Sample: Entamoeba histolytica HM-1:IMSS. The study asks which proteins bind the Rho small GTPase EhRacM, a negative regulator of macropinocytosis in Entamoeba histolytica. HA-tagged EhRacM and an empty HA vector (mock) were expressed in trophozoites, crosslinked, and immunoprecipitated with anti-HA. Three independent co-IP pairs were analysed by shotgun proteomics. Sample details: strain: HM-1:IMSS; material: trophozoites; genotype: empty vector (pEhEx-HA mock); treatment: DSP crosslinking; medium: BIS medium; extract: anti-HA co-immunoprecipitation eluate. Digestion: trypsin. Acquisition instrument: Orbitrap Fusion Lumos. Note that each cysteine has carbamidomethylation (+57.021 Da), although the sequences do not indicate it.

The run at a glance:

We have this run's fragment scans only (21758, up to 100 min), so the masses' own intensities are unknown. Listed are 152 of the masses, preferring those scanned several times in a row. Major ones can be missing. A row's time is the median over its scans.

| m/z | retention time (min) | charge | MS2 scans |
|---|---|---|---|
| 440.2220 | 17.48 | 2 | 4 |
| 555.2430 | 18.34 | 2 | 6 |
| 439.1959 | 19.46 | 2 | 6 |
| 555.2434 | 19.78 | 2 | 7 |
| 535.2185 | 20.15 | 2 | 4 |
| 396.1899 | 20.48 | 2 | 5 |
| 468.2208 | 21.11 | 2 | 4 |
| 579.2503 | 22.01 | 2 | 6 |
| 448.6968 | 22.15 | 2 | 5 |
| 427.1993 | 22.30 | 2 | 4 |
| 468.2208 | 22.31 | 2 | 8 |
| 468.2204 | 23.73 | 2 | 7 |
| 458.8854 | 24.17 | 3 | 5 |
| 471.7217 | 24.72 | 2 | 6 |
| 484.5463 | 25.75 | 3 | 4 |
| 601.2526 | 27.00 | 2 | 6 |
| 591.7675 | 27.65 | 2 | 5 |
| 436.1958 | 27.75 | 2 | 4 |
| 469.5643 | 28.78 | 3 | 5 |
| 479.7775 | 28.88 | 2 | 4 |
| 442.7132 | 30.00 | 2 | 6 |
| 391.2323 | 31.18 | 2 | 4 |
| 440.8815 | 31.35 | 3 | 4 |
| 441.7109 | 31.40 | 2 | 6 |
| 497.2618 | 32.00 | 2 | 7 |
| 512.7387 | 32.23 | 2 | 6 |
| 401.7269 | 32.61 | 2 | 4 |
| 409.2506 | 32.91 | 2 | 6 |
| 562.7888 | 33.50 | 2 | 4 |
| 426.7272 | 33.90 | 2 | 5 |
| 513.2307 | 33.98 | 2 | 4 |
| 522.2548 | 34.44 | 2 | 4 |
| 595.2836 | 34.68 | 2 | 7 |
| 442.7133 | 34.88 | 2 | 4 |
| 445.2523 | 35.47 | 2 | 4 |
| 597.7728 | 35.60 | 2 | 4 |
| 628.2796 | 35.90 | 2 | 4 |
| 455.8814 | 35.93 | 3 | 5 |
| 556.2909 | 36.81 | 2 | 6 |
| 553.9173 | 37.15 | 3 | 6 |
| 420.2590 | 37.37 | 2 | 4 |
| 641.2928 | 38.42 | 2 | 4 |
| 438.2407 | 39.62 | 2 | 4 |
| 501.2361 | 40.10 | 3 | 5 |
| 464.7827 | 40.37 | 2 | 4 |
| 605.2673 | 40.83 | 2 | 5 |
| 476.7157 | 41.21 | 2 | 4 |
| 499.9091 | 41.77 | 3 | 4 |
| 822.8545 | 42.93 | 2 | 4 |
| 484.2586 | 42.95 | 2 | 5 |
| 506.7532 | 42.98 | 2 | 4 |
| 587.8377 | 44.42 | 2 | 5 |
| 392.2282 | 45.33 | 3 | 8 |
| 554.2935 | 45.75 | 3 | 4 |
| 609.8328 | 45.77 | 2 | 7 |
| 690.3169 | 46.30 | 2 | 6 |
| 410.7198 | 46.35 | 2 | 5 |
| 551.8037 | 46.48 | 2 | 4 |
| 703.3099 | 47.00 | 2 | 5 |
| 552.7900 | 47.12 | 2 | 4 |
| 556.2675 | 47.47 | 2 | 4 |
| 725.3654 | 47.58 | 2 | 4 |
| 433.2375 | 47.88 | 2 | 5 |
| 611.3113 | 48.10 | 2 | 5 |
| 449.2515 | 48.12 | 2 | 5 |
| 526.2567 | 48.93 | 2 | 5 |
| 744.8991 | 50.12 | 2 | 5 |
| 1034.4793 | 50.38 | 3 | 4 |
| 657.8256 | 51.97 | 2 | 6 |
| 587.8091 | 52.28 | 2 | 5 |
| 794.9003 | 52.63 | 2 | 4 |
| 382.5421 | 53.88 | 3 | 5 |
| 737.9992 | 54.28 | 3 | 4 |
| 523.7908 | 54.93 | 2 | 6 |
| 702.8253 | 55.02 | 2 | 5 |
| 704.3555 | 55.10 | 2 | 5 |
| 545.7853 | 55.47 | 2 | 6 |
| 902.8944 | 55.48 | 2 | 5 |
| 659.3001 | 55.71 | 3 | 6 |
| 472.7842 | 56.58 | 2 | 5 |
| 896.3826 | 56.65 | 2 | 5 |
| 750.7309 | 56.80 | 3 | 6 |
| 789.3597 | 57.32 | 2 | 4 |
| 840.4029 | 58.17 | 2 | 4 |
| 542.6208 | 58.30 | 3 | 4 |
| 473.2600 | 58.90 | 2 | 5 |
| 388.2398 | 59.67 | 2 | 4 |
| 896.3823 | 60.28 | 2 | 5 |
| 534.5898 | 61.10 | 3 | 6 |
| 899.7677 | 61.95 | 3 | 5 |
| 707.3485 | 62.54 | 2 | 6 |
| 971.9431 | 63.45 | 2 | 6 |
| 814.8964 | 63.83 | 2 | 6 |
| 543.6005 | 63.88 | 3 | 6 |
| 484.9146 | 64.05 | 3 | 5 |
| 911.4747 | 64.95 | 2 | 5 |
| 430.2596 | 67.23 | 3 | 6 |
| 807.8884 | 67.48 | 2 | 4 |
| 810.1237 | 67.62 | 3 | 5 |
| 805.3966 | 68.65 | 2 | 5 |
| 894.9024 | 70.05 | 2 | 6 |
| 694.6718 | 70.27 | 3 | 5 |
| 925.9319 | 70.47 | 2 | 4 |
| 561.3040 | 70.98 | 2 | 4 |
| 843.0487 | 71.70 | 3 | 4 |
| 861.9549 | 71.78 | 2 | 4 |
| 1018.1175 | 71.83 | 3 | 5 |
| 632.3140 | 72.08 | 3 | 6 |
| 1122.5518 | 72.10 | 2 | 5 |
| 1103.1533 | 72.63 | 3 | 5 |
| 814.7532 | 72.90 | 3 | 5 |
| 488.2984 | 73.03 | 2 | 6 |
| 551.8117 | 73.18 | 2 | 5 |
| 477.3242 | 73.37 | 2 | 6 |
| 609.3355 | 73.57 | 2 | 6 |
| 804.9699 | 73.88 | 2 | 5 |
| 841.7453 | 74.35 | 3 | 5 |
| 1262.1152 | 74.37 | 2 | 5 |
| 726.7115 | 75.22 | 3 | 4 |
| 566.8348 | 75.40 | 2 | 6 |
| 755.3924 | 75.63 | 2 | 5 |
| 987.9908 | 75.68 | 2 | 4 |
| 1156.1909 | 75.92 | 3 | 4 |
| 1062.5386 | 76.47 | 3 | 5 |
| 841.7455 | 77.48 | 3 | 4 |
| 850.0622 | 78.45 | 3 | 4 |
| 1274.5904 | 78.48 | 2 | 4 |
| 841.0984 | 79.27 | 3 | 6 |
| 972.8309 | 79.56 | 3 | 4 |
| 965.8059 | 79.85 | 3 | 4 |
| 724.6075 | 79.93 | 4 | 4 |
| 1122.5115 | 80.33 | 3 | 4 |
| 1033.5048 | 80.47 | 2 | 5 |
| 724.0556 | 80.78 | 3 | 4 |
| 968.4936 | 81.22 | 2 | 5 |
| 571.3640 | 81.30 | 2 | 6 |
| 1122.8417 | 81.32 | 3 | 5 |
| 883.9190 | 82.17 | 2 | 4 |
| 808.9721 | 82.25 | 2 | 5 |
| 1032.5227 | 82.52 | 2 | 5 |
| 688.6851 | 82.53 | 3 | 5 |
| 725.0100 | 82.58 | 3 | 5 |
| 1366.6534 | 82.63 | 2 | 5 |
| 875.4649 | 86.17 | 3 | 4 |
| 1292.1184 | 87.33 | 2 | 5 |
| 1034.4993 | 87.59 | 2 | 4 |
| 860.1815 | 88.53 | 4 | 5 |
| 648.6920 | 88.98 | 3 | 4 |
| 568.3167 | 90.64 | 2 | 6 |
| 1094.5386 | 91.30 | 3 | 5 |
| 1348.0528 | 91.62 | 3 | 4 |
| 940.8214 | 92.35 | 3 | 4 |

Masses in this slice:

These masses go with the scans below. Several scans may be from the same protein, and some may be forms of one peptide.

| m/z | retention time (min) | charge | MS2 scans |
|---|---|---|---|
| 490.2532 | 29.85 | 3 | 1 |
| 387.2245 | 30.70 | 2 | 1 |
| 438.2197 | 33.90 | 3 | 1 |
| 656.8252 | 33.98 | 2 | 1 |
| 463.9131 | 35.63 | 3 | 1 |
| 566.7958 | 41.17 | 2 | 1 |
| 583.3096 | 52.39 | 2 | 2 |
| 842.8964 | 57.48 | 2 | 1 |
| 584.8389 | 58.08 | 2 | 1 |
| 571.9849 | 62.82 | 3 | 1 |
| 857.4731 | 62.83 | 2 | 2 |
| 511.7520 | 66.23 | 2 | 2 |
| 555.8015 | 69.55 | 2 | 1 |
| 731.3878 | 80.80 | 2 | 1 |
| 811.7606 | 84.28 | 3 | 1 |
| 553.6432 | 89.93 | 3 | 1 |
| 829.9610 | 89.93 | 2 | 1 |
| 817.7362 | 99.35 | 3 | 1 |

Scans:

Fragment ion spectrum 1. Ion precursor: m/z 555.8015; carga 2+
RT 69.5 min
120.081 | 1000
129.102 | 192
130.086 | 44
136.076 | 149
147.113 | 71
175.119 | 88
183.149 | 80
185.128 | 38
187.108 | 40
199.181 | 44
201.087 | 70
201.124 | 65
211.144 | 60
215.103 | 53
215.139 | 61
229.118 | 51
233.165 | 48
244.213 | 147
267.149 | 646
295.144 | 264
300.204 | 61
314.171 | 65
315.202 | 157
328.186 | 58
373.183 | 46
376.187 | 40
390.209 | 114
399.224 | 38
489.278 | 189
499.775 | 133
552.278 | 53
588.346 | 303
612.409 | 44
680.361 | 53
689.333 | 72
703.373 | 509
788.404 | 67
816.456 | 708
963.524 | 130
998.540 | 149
Peak annotations: {"175.12": "y1", "390.21": "y3", "489.28": "y4", "588.35": "y5", "703.37": "y6", "816.46": "y7", "963.52": "y8", "295.14": "b2", "373.18": "y3-NH3", "267.15": "a2", "187.11": "int. VS", "201.12": "int. LD-CO", "229.12": "int. LD", "314.17": "int. DVV", "376.19": "int. FLD", "120.08": "imm(F)"}
Peptide: FFLDVVSQR [0.99]
Probable co-eluting peptide: VDLAVIAIPAK/2 at m/z 555.35, with y1 147.11, b2 215.10, y3 315.20, b3 328.19, b4 399.22, y6 612.41

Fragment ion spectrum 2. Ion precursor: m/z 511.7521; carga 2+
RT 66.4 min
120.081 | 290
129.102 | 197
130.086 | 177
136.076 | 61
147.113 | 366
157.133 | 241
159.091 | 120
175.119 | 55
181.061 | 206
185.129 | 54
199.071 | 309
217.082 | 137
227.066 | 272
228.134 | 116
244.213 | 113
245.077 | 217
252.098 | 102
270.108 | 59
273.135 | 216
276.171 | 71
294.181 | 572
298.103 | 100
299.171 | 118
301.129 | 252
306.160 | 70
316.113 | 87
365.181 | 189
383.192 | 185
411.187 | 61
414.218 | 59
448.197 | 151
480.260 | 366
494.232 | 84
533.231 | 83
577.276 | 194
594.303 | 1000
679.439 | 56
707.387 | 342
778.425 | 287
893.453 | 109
Peak annotations: {"147.11": "y1", "294.18": "y2", "480.26": "y3", "594.30": "y4", "707.39": "y5", "778.43": "y6", "893.45": "y7", "245.08": "b2", "316.11": "b3", "129.10": "y1-H2O", "130.09": "y1-NH3", "276.17": "y2-H2O", "577.28": "y4-NH3", "227.07": "b2-H2O", "298.10": "b3-H2O", "411.19": "b4-H2O", "217.08": "a2", "157.13": "int. AI-CO", "185.13": "int. AI", "228.13": "int. IN", "273.14": "int. NW-CO", "299.17": "int. AIN", "301.13": "int. NW", "448.20": "int. NWF", "120.08": "imm(F)", "159.09": "imm(W)"}
Peptide: EDAINWFK [0.99]

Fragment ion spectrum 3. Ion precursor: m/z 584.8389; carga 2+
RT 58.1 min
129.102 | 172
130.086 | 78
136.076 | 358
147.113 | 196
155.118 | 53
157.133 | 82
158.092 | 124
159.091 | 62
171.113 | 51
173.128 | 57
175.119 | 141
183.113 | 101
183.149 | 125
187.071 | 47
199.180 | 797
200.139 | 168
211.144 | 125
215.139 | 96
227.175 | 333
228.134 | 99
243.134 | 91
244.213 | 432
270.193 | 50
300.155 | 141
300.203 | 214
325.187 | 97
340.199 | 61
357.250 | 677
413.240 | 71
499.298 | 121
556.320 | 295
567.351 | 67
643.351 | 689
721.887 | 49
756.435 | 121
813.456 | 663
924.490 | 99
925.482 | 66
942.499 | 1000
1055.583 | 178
Peak annotations: {"175.12": "y1", "499.30": "y4", "556.32": "y5", "643.35": "y6", "756.44": "y7", "813.46": "y8", "942.50": "y9", "1055.58": "y10", "227.18": "b2", "413.24": "b4", "158.09": "y1-NH3", "270.19": "y2-H2O", "924.49": "y9-H2O", "199.18": "a2", "171.11": "int. GL", "187.07": "int. EG", "200.14": "int. NL-CO", "215.14": "int. LE-CO", "228.13": "int. NL", "243.13": "int. LE", "300.16": "int. LEG", "325.19": "int. PNL"}
Peptide: ILEGLSGPNLR [0.99]

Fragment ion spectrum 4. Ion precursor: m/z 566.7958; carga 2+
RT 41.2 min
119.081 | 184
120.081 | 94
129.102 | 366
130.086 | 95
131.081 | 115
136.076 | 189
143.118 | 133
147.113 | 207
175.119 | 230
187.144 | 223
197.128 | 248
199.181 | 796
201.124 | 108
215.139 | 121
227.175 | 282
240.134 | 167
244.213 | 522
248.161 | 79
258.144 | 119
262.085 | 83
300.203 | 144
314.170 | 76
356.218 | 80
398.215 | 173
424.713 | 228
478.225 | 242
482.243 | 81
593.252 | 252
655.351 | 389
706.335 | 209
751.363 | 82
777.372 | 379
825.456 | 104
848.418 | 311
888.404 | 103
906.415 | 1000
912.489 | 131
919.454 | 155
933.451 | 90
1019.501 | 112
Peak annotations: {"175.12": "y1", "478.23": "y4", "593.25": "y5", "706.34": "y6", "777.37": "y7", "906.42": "y8", "1019.50": "y9", "227.18": "b2", "356.22": "b3", "888.40": "y8-H2O", "199.18": "a2", "314.17": "int. IEA"}
Peptide: IIEAIDSSER [0.99]

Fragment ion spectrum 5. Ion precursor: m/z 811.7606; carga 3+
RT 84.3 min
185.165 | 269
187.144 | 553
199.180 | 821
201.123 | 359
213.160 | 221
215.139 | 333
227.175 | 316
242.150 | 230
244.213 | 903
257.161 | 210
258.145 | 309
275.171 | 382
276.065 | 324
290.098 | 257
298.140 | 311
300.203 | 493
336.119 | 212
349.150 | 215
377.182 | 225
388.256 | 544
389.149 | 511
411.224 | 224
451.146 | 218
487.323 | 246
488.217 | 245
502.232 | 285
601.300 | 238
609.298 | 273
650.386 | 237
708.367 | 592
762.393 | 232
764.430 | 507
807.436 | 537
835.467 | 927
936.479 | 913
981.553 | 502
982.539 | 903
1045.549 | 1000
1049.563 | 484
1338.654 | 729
Peak annotations: {"275.17": "y2", "388.26": "y3", "487.32": "y4", "650.39": "y5", "764.43": "y6", "835.47": "y7", "982.54": "y8", "215.14": "b2", "609.30": "b5", "708.37": "b6", "807.44": "b7", "936.48": "b8", "1049.56": "b9", "1338.65": "b12", "257.16": "y2-H2O", "258.15": "y2-NH3", "187.14": "a2", "185.17": "int. VI-CO", "201.12": "int. LS", "213.16": "int. VI", "242.15": "int. LQ", "290.10": "int. SSD", "349.15": "int. ANY", "377.18": "int. NYV"}
Peptide: TLQEHVVELSSDLFANYVIQK [0.99]

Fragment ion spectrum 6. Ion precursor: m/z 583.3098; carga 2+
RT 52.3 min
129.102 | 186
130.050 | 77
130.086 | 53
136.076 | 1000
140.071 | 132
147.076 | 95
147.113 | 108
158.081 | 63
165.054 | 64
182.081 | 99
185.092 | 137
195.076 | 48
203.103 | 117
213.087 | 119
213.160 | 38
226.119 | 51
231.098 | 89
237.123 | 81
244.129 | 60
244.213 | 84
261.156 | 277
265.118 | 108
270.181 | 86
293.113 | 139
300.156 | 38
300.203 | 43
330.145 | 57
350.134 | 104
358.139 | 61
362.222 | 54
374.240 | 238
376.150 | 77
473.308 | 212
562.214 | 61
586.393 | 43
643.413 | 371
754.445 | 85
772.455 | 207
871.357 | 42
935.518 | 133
Peak annotations: {"147.11": "y1", "261.16": "y2", "374.24": "y3", "473.31": "y4", "586.39": "y5", "643.41": "y6", "772.46": "y7", "935.52": "y8", "231.10": "b2", "129.10": "y1-H2O", "130.09": "y1-NH3", "244.13": "y2-NH3", "754.45": "y7-H2O", "213.09": "b2-H2O", "376.15": "b3-H2O", "562.21": "b5-H2O", "203.10": "a2", "213.16": "int. IV", "237.12": "int. TY-CO", "265.12": "int. TY", "270.18": "int. GIV", "293.11": "int. YE", "300.16": "int. EGI", "350.13": "int. YEG", "136.08": "imm(Y)"}
Peptide: ETYEGIVLNK [0.99]

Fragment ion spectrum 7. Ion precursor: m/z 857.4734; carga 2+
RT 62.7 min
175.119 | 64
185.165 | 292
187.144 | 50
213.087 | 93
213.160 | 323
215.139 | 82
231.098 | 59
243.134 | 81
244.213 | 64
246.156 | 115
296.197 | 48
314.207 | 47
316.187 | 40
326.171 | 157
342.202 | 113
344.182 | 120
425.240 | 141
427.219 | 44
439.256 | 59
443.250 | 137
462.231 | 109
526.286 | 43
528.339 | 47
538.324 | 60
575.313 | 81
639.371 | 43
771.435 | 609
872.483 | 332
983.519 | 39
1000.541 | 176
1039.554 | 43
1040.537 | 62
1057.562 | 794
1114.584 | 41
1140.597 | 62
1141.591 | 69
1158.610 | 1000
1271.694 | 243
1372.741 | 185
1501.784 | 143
Peak annotations: {"175.12": "y1", "246.16": "y2", "462.23": "y4", "575.31": "y5", "771.44": "y7", "872.48": "y8", "1000.54": "y9", "1057.56": "y10", "1158.61": "y11", "1271.69": "y12", "1372.74": "y13", "1501.78": "y14", "213.16": "b2", "342.20": "b3", "443.25": "b4", "983.52": "y9-NH3", "1039.55": "y10-H2O", "1040.54": "y10-NH3", "1140.60": "y11-H2O", "1141.59": "y11-NH3", "425.24": "b4-H2O", "538.32": "b5-H2O", "639.37": "b6-H2O", "185.17": "a2", "314.21": "a3", "187.14": "int. TL-CO", "213.09": "int. ET-H2O", "215.14": "int. TL", "231.10": "int. ET", "243.13": "int. LE", "316.19": "int. TLT", "326.17": "int. LET-H2O", "344.18": "int. LET", "526.29": "int. PVLSE"}
Peptide: VLETLTGQTPVLSEAR [0.99]

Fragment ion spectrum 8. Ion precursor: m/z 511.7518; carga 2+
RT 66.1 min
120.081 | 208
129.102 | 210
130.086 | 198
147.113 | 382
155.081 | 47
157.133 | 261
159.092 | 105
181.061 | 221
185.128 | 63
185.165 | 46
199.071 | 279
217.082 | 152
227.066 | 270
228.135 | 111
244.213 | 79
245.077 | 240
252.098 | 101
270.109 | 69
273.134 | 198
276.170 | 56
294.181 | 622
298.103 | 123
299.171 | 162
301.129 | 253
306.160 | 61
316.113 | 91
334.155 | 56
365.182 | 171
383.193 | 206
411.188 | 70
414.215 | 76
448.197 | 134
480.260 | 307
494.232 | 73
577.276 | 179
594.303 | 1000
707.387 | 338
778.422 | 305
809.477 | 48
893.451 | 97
The same precursor as scan 2 and at about the same time. Shared peaks include that scan's b3, y1, y2, y3, y4, y5, y6 and y7.
Peak annotations: {"147.11": "y1", "294.18": "y2", "480.26": "y3", "594.30": "y4", "707.39": "y5", "778.42": "y6", "893.45": "y7", "245.08": "b2", "316.11": "b3", "129.10": "y1-H2O", "130.09": "y1-NH3", "276.17": "y2-H2O", "577.28": "y4-NH3", "227.07": "b2-H2O", "298.10": "b3-H2O", "411.19": "b4-H2O", "217.08": "a2", "157.13": "int. AI-CO", "185.13": "int. AI", "228.14": "int. IN", "273.13": "int. NW-CO", "299.17": "int. AIN", "301.13": "int. NW", "306.16": "int. WF-CO", "334.16": "int. WF", "414.22": "int. INW", "448.20": "int. NWF", "120.08": "imm(F)", "159.09": "imm(W)"}
Peptide: EDAINWFK [0.99]

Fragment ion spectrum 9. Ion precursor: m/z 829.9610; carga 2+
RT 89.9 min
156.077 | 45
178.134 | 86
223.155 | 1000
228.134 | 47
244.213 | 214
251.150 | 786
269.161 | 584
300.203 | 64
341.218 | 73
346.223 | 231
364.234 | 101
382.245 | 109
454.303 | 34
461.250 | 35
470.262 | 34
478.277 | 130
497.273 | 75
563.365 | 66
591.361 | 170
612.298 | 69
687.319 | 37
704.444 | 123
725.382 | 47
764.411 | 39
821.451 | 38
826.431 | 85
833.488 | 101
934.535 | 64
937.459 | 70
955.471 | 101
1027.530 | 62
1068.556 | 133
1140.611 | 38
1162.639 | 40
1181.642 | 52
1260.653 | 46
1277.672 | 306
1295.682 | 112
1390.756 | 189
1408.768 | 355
Peak annotations: {"269.16": "y2", "382.25": "y3", "497.27": "y4", "612.30": "y5", "725.38": "y6", "826.43": "y7", "955.47": "y8", "1068.56": "y9", "1181.64": "y10", "1295.68": "y11", "1408.77": "y12", "251.15": "b2", "364.23": "b3", "478.28": "b4", "591.36": "b5", "704.44": "b6", "833.49": "b7", "934.54": "b8", "1162.64": "b10", "1277.67": "b11", "1390.76": "b12", "764.41": "b13²⁺", "937.46": "y8-H2O", "346.22": "b3-H2O", "461.25": "b4-NH3", "1260.65": "b11-NH3", "223.16": "a2", "563.37": "a5", "821.45": "p-NH3²⁺", "228.13": "int. LN", "341.22": "int. ILN", "454.30": "int. ILNL", "470.26": "int. NLLE"}
Peptide: HILNLLETLDDIHL [0.99]

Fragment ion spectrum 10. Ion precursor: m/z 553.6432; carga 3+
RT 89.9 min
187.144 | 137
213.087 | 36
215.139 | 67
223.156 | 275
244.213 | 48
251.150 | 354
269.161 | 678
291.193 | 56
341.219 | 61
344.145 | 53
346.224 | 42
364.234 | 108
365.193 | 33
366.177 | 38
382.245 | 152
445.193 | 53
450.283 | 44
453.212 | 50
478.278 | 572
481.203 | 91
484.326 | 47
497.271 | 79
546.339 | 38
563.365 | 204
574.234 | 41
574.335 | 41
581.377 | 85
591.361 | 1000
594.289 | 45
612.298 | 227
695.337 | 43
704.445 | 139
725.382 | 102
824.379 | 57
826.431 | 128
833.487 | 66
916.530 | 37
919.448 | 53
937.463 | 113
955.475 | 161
Same neutral mass as scan 9, in a different charge state and at about the same time. Recurring here: that scan's b7, y2, y3, y4, y5, y6, y7 and y8.
Peak annotations: {"269.16": "y2", "382.25": "y3", "497.27": "y4", "612.30": "y5", "725.38": "y6", "826.43": "y7", "955.48": "y8", "251.15": "b2", "364.23": "b3", "478.28": "b4", "591.36": "b5", "704.45": "b6", "833.49": "b7", "594.29": "y5-H2O", "937.46": "y8-H2O", "346.22": "b3-H2O", "574.34": "b5-NH3", "916.53": "b8-H2O", "223.16": "a2", "450.28": "a4", "563.37": "a5", "187.14": "int. TL-CO", "215.14": "int. TL", "341.22": "int. ILN", "344.15": "int. LDD", "366.18": "int. DIH", "445.19": "int. TLDD", "481.20": "int. DDIH"}
Peptide: HILNLLETLDDIHL [0.99]

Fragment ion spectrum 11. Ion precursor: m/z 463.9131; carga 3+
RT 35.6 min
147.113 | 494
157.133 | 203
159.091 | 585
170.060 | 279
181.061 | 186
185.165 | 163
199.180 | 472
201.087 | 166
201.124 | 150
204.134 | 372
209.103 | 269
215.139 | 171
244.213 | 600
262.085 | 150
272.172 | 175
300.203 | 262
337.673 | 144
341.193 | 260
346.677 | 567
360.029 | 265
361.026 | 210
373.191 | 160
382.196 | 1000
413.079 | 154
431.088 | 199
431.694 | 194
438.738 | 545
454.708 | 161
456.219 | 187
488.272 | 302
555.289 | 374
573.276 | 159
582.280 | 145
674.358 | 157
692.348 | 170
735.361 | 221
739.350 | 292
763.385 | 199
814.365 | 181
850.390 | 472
Peak annotations: {"147.11": "y1", "735.36": "y6", "850.39": "y7", "582.28": "y10²⁺", "573.28": "y10-H2O²⁺", "199.18": "a2"}
Peptide: IIEAIDSSEREK [0.90]

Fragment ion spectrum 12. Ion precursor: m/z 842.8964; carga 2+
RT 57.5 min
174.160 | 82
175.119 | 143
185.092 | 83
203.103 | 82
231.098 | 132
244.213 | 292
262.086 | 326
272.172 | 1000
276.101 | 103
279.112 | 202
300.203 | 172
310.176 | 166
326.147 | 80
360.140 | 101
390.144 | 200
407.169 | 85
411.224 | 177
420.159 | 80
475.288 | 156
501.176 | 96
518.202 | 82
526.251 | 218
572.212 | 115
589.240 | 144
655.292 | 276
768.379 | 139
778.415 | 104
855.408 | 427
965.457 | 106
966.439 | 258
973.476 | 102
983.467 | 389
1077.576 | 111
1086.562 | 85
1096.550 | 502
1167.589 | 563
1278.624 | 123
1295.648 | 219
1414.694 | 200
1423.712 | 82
Peak annotations: {"310.18": "y2", "411.22": "y3", "526.25": "y4", "655.29": "y5", "768.38": "y6", "855.41": "y7", "983.47": "y8", "1096.55": "y9", "1167.59": "y10", "1295.65": "y11", "1423.71": "y12", "262.09": "b3", "390.14": "b4", "518.20": "b5", "589.24": "b6", "965.46": "y8-H2O", "966.44": "y8-NH3", "1278.62": "y11-NH3", "326.15": "b4-CH4SO", "501.18": "b5-NH3", "572.21": "b6-NH3", "276.10": "int. M[Oxidation]Q"}
Peptide: GGM[Oxidation]QQAIQSIEDTYK [0.99]

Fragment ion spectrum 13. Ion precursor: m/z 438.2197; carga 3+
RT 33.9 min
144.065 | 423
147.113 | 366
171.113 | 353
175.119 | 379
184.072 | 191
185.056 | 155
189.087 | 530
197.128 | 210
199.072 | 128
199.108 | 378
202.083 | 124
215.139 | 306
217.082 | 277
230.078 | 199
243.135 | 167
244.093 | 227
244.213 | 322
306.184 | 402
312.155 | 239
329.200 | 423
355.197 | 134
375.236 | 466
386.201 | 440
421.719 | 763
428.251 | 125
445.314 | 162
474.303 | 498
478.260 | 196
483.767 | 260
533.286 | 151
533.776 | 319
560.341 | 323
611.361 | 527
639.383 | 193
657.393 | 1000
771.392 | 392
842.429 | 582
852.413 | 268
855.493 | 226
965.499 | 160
Peak annotations: {"175.12": "y1", "375.24": "y3", "474.30": "y4", "611.36": "y5", "306.18": "y5²⁺", "771.39": "y6", "386.20": "y6²⁺", "842.43": "y7", "421.72": "y7²⁺", "478.26": "y8²⁺", "230.08": "b2", "533.29": "y9-H2O²⁺", "533.78": "y9-NH3²⁺", "202.08": "a2", "244.09": "int. DQ"}
Peptide: NDQIACHVTVR [0.99]
Probable co-eluting peptide: DTIEPTPDGIKK/3 at m/z 438.57, with y1 147.11, b2 217.08, y4 445.31, y5 560.34, y6 657.39, y8 855.49

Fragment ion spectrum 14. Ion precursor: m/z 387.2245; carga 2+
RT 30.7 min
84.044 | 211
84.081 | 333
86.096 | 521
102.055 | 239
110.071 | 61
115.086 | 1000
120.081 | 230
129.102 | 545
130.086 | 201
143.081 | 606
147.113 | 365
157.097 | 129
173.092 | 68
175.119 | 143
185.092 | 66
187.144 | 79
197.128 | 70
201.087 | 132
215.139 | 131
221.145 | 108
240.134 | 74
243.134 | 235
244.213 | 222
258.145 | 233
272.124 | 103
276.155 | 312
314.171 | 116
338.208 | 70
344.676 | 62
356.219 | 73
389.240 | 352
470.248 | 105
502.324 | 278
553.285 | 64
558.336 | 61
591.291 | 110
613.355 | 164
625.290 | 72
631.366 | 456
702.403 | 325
Peak annotations: {"147.11": "y1", "276.16": "y2", "389.24": "y3", "502.32": "y4", "631.37": "y5", "702.40": "y6", "143.08": "b2", "272.12": "b3", "129.10": "y1-H2O", "130.09": "y1-NH3", "258.15": "y2-H2O", "613.36": "y5-H2O", "115.09": "a2", "173.09": "int. AE-CO", "201.09": "int. AE", "215.14": "int. EI-CO", "243.13": "int. EI", "314.17": "int. AEI", "338.21": "int. EIL-H2O", "356.22": "int. EIL", "84.04": "imm(E-H2O)", "84.08": "imm(K-NH3)", "86.10": "imm(L/I)", "102.06": "imm(E)"}
Peptide: AAEILEK [0.95]

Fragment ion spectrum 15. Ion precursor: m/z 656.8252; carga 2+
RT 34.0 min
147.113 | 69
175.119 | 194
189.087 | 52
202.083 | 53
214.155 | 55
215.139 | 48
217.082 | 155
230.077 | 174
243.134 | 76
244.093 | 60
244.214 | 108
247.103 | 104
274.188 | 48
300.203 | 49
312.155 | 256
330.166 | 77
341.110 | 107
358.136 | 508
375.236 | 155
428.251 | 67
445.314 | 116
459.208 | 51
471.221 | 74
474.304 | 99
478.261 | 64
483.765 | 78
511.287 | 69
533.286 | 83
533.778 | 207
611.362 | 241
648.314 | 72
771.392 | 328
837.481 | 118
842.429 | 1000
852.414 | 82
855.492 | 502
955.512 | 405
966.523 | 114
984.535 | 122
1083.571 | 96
Same neutral mass as scan 13, at another charge and at about the same time. Shared peaks include scan 13's b2, y1, y3, y4, y5, y6, y7 and y8²⁺.
Peak annotations: {"175.12": "y1", "274.19": "y2", "375.24": "y3", "474.30": "y4", "611.36": "y5", "771.39": "y6", "842.43": "y7", "955.51": "y8", "478.26": "y8²⁺", "1083.57": "y9", "230.08": "b2", "358.14": "b3", "471.22": "b4", "533.29": "y9-H2O²⁺", "533.78": "y9-NH3²⁺", "341.11": "b3-NH3", "202.08": "a2", "648.31": "p-NH3²⁺", "244.09": "int. DQ"}
Peptide: NDQIACHVTVR [0.99]
Probable co-eluting peptide: DTIEPTPDGIKK/2 at m/z 657.35, with y1 147.11, b2 217.08, b3 330.17, y4 445.31, b4 459.21, y8 855.49, y9 984.54

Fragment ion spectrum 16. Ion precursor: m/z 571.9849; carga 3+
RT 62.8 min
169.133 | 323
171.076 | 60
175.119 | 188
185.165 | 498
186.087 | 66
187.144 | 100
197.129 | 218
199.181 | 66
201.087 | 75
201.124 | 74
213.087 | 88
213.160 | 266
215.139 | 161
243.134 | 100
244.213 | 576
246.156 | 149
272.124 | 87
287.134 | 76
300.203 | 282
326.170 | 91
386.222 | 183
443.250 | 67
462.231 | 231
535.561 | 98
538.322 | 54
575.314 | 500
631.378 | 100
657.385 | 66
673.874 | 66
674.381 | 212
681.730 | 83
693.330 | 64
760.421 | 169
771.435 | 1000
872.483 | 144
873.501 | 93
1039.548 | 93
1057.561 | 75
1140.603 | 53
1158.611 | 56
Same neutral mass as scan 7, in a different charge state and at about the same time. Shared peaks include that scan's y1, y2, y4, y5, y7, y8, y10 and y11.
Peak annotations: {"175.12": "y1", "246.16": "y2", "462.23": "y4", "575.31": "y5", "674.38": "y6", "771.44": "y7", "386.22": "y7²⁺", "872.48": "y8", "1057.56": "y10", "1158.61": "y11", "213.16": "b2", "443.25": "b4", "657.39": "b6", "1039.55": "y10-H2O", "1140.60": "y11-H2O", "538.32": "b5-H2O", "185.17": "a2", "169.13": "int. PV-CO", "186.09": "int. GQ", "187.14": "int. TL-CO", "197.13": "int. PV", "201.09": "int. EA", "201.12": "int. LS", "215.14": "int. TL", "243.13": "int. LE", "287.13": "int. TGQ"}
Peptide: VLETLTGQTPVLSEAR [0.99]

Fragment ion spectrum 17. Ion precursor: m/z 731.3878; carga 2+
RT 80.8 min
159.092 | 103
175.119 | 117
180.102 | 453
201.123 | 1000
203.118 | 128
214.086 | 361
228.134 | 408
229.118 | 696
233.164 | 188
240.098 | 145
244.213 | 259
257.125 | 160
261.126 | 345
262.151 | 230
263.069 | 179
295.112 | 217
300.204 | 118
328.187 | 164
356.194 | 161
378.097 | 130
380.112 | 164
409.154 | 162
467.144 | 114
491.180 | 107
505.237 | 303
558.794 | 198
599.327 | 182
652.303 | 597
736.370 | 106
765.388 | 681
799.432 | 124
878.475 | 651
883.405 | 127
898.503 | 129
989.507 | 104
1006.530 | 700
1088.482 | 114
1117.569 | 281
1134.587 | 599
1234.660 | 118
Peak annotations: {"175.12": "y1", "262.15": "y2", "505.24": "y4", "652.30": "y5", "765.39": "y6", "878.48": "y7", "1006.53": "y8", "1134.59": "y9", "229.12": "b2", "328.19": "b3", "989.51": "y8-NH3", "1117.57": "y9-NH3", "558.79": "y9-H2O²⁺", "201.12": "a2", "228.13": "int. VQ", "257.13": "int. QQ", "356.19": "int. VQQ"}
Peptide: DIVQQLLFNESR [0.99]

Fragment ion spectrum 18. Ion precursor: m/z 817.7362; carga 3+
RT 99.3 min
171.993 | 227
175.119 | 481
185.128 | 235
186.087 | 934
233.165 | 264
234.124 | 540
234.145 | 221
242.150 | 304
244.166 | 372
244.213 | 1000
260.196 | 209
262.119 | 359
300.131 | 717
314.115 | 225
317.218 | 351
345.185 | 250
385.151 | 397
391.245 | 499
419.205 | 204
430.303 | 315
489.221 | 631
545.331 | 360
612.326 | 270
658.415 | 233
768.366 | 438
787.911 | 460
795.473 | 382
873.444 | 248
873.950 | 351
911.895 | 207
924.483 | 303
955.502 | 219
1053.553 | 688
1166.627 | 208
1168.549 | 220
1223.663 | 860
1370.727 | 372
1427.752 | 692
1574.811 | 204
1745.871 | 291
Peak annotations: {"260.20": "y2", "317.22": "y3", "430.30": "y4", "545.33": "y5", "658.42": "y6", "795.47": "y7", "1053.55": "y9", "1166.63": "y10", "1223.66": "y11", "612.33": "y11²⁺", "1370.73": "y12", "1427.75": "y13", "1574.81": "y14", "787.91": "y14²⁺", "1745.87": "y16", "873.44": "y16²⁺", "186.09": "b2", "300.13": "b3", "234.12": "int. NF-CO", "262.12": "int. NF", "873.95": "y16²⁺ isotope"}
Peptide: ANNFSATGNFGFGIEEHIDLGLK [0.99]

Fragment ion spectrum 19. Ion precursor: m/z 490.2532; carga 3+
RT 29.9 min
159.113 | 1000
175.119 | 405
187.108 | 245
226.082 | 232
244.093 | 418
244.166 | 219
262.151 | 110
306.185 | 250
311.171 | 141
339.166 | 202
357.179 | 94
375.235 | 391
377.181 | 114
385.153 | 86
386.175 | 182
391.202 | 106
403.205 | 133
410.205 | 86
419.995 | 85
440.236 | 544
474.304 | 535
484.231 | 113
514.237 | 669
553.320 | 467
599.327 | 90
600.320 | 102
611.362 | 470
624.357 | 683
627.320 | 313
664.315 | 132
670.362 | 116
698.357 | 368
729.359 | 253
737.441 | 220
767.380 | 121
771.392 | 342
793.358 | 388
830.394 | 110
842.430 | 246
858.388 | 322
Compared with scan 13, this peptide measures about 156.10 Da heavier. Shared peaks include scan 13's y1, y3, y4, y5, y5²⁺, y6 and y7. Shifted by that mass: scan 13's b2 to 386.18 (b3 here).
Peak annotations: {"175.12": "y1", "375.24": "y3", "474.30": "y4", "611.36": "y5", "306.19": "y5²⁺", "771.39": "y6", "842.43": "y7", "386.18": "b3", "514.24": "b4", "627.32": "b5", "698.36": "b6", "858.39": "b7", "599.33": "a5", "670.36": "a6", "830.39": "a7", "244.09": "int. DQ", "357.18": "int. DQI"}
Peptide: RNDQIACHVTVR [0.99]

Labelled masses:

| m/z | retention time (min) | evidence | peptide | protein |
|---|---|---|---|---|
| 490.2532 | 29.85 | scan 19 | RNDQIACHVTVR | 60S ribosomal protein L11, putative (C4LZG9) |
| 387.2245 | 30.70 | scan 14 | AAEILEK | 60S ribosomal protein L11, putative (C4LZG9) |
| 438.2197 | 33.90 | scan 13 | NDQIACHVTVR | 60S ribosomal protein L11, putative (C4LZG9) |
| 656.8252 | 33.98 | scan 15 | NDQIACHVTVR | 60S ribosomal protein L11, putative (C4LZG9) |
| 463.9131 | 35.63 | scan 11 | IIEAIDSSEREK | Pumilio family RNA-binding protein (C4M5U9) |
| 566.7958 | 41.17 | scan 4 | IIEAIDSSER | Pumilio family RNA-binding protein (C4M5U9) |
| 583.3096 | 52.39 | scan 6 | ETYEGIVLNK | 60S ribosomal protein L11, putative (C4LZG9) |
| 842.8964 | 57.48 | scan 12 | GGM[Oxidation]QQAIQSIEDTYK | Prefoldin subunit 3 (C4M5B2) |
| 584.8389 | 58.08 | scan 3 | ILEGLSGPNLR | Pumilio family RNA-binding protein (C4M5U9) |
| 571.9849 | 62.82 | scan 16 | VLETLTGQTPVLSEAR | 60S ribosomal protein L11, putative (C4LZG9) |
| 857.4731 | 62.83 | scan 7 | VLETLTGQTPVLSEAR | 60S ribosomal protein L11, putative (C4LZG9) |
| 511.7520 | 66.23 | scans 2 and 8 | EDAINWFK | 60S ribosomal protein L11, putative (C4LZG9) |
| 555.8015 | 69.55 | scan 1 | FFLDVVSQR | Prefoldin subunit 3 (C4M5B2) |
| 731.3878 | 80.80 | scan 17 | DIVQQLLFNESR | Pumilio family RNA-binding protein (C4M5U9) |
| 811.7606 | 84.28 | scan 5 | TLQEHVVELSSDLFANYVIQK | Pumilio family RNA-binding protein (C4M5U9) |
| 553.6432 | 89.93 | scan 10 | HILNLLETLDDIHL | Pumilio family RNA-binding protein (C4M5U9) |
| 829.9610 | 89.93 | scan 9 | HILNLLETLDDIHL | Pumilio family RNA-binding protein (C4M5U9) |
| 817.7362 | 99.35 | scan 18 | ANNFSATGNFGFGIEEHIDLGLK | 60S ribosomal protein L11, putative (C4LZG9) |

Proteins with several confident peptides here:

- Scans 1 and 12: 2 peptides of Prefoldin subunit 3 (EHI_081270, C4M5B2). These scans cover residues 28-42 and 46-54 of its 171 residues.
- Scans 2, 6, 7, 8, 13, 14, 15, 16, 18 and 19: 7 peptides of 60S ribosomal protein L11, putative (EHI_124300, C4LZG9). These scans cover residues 36-51, 61-72, 76-82, 93-115 and 157-174 of its 174 residues.
- Scans 3, 4, 5, 9, 10, 11 and 17: 6 peptides of Pumilio family RNA-binding protein (EHI_026330, C4M5U9). These scans cover residues 7-18, 97-107, 245-265, 483-494 and 515-528 of its 528 residues.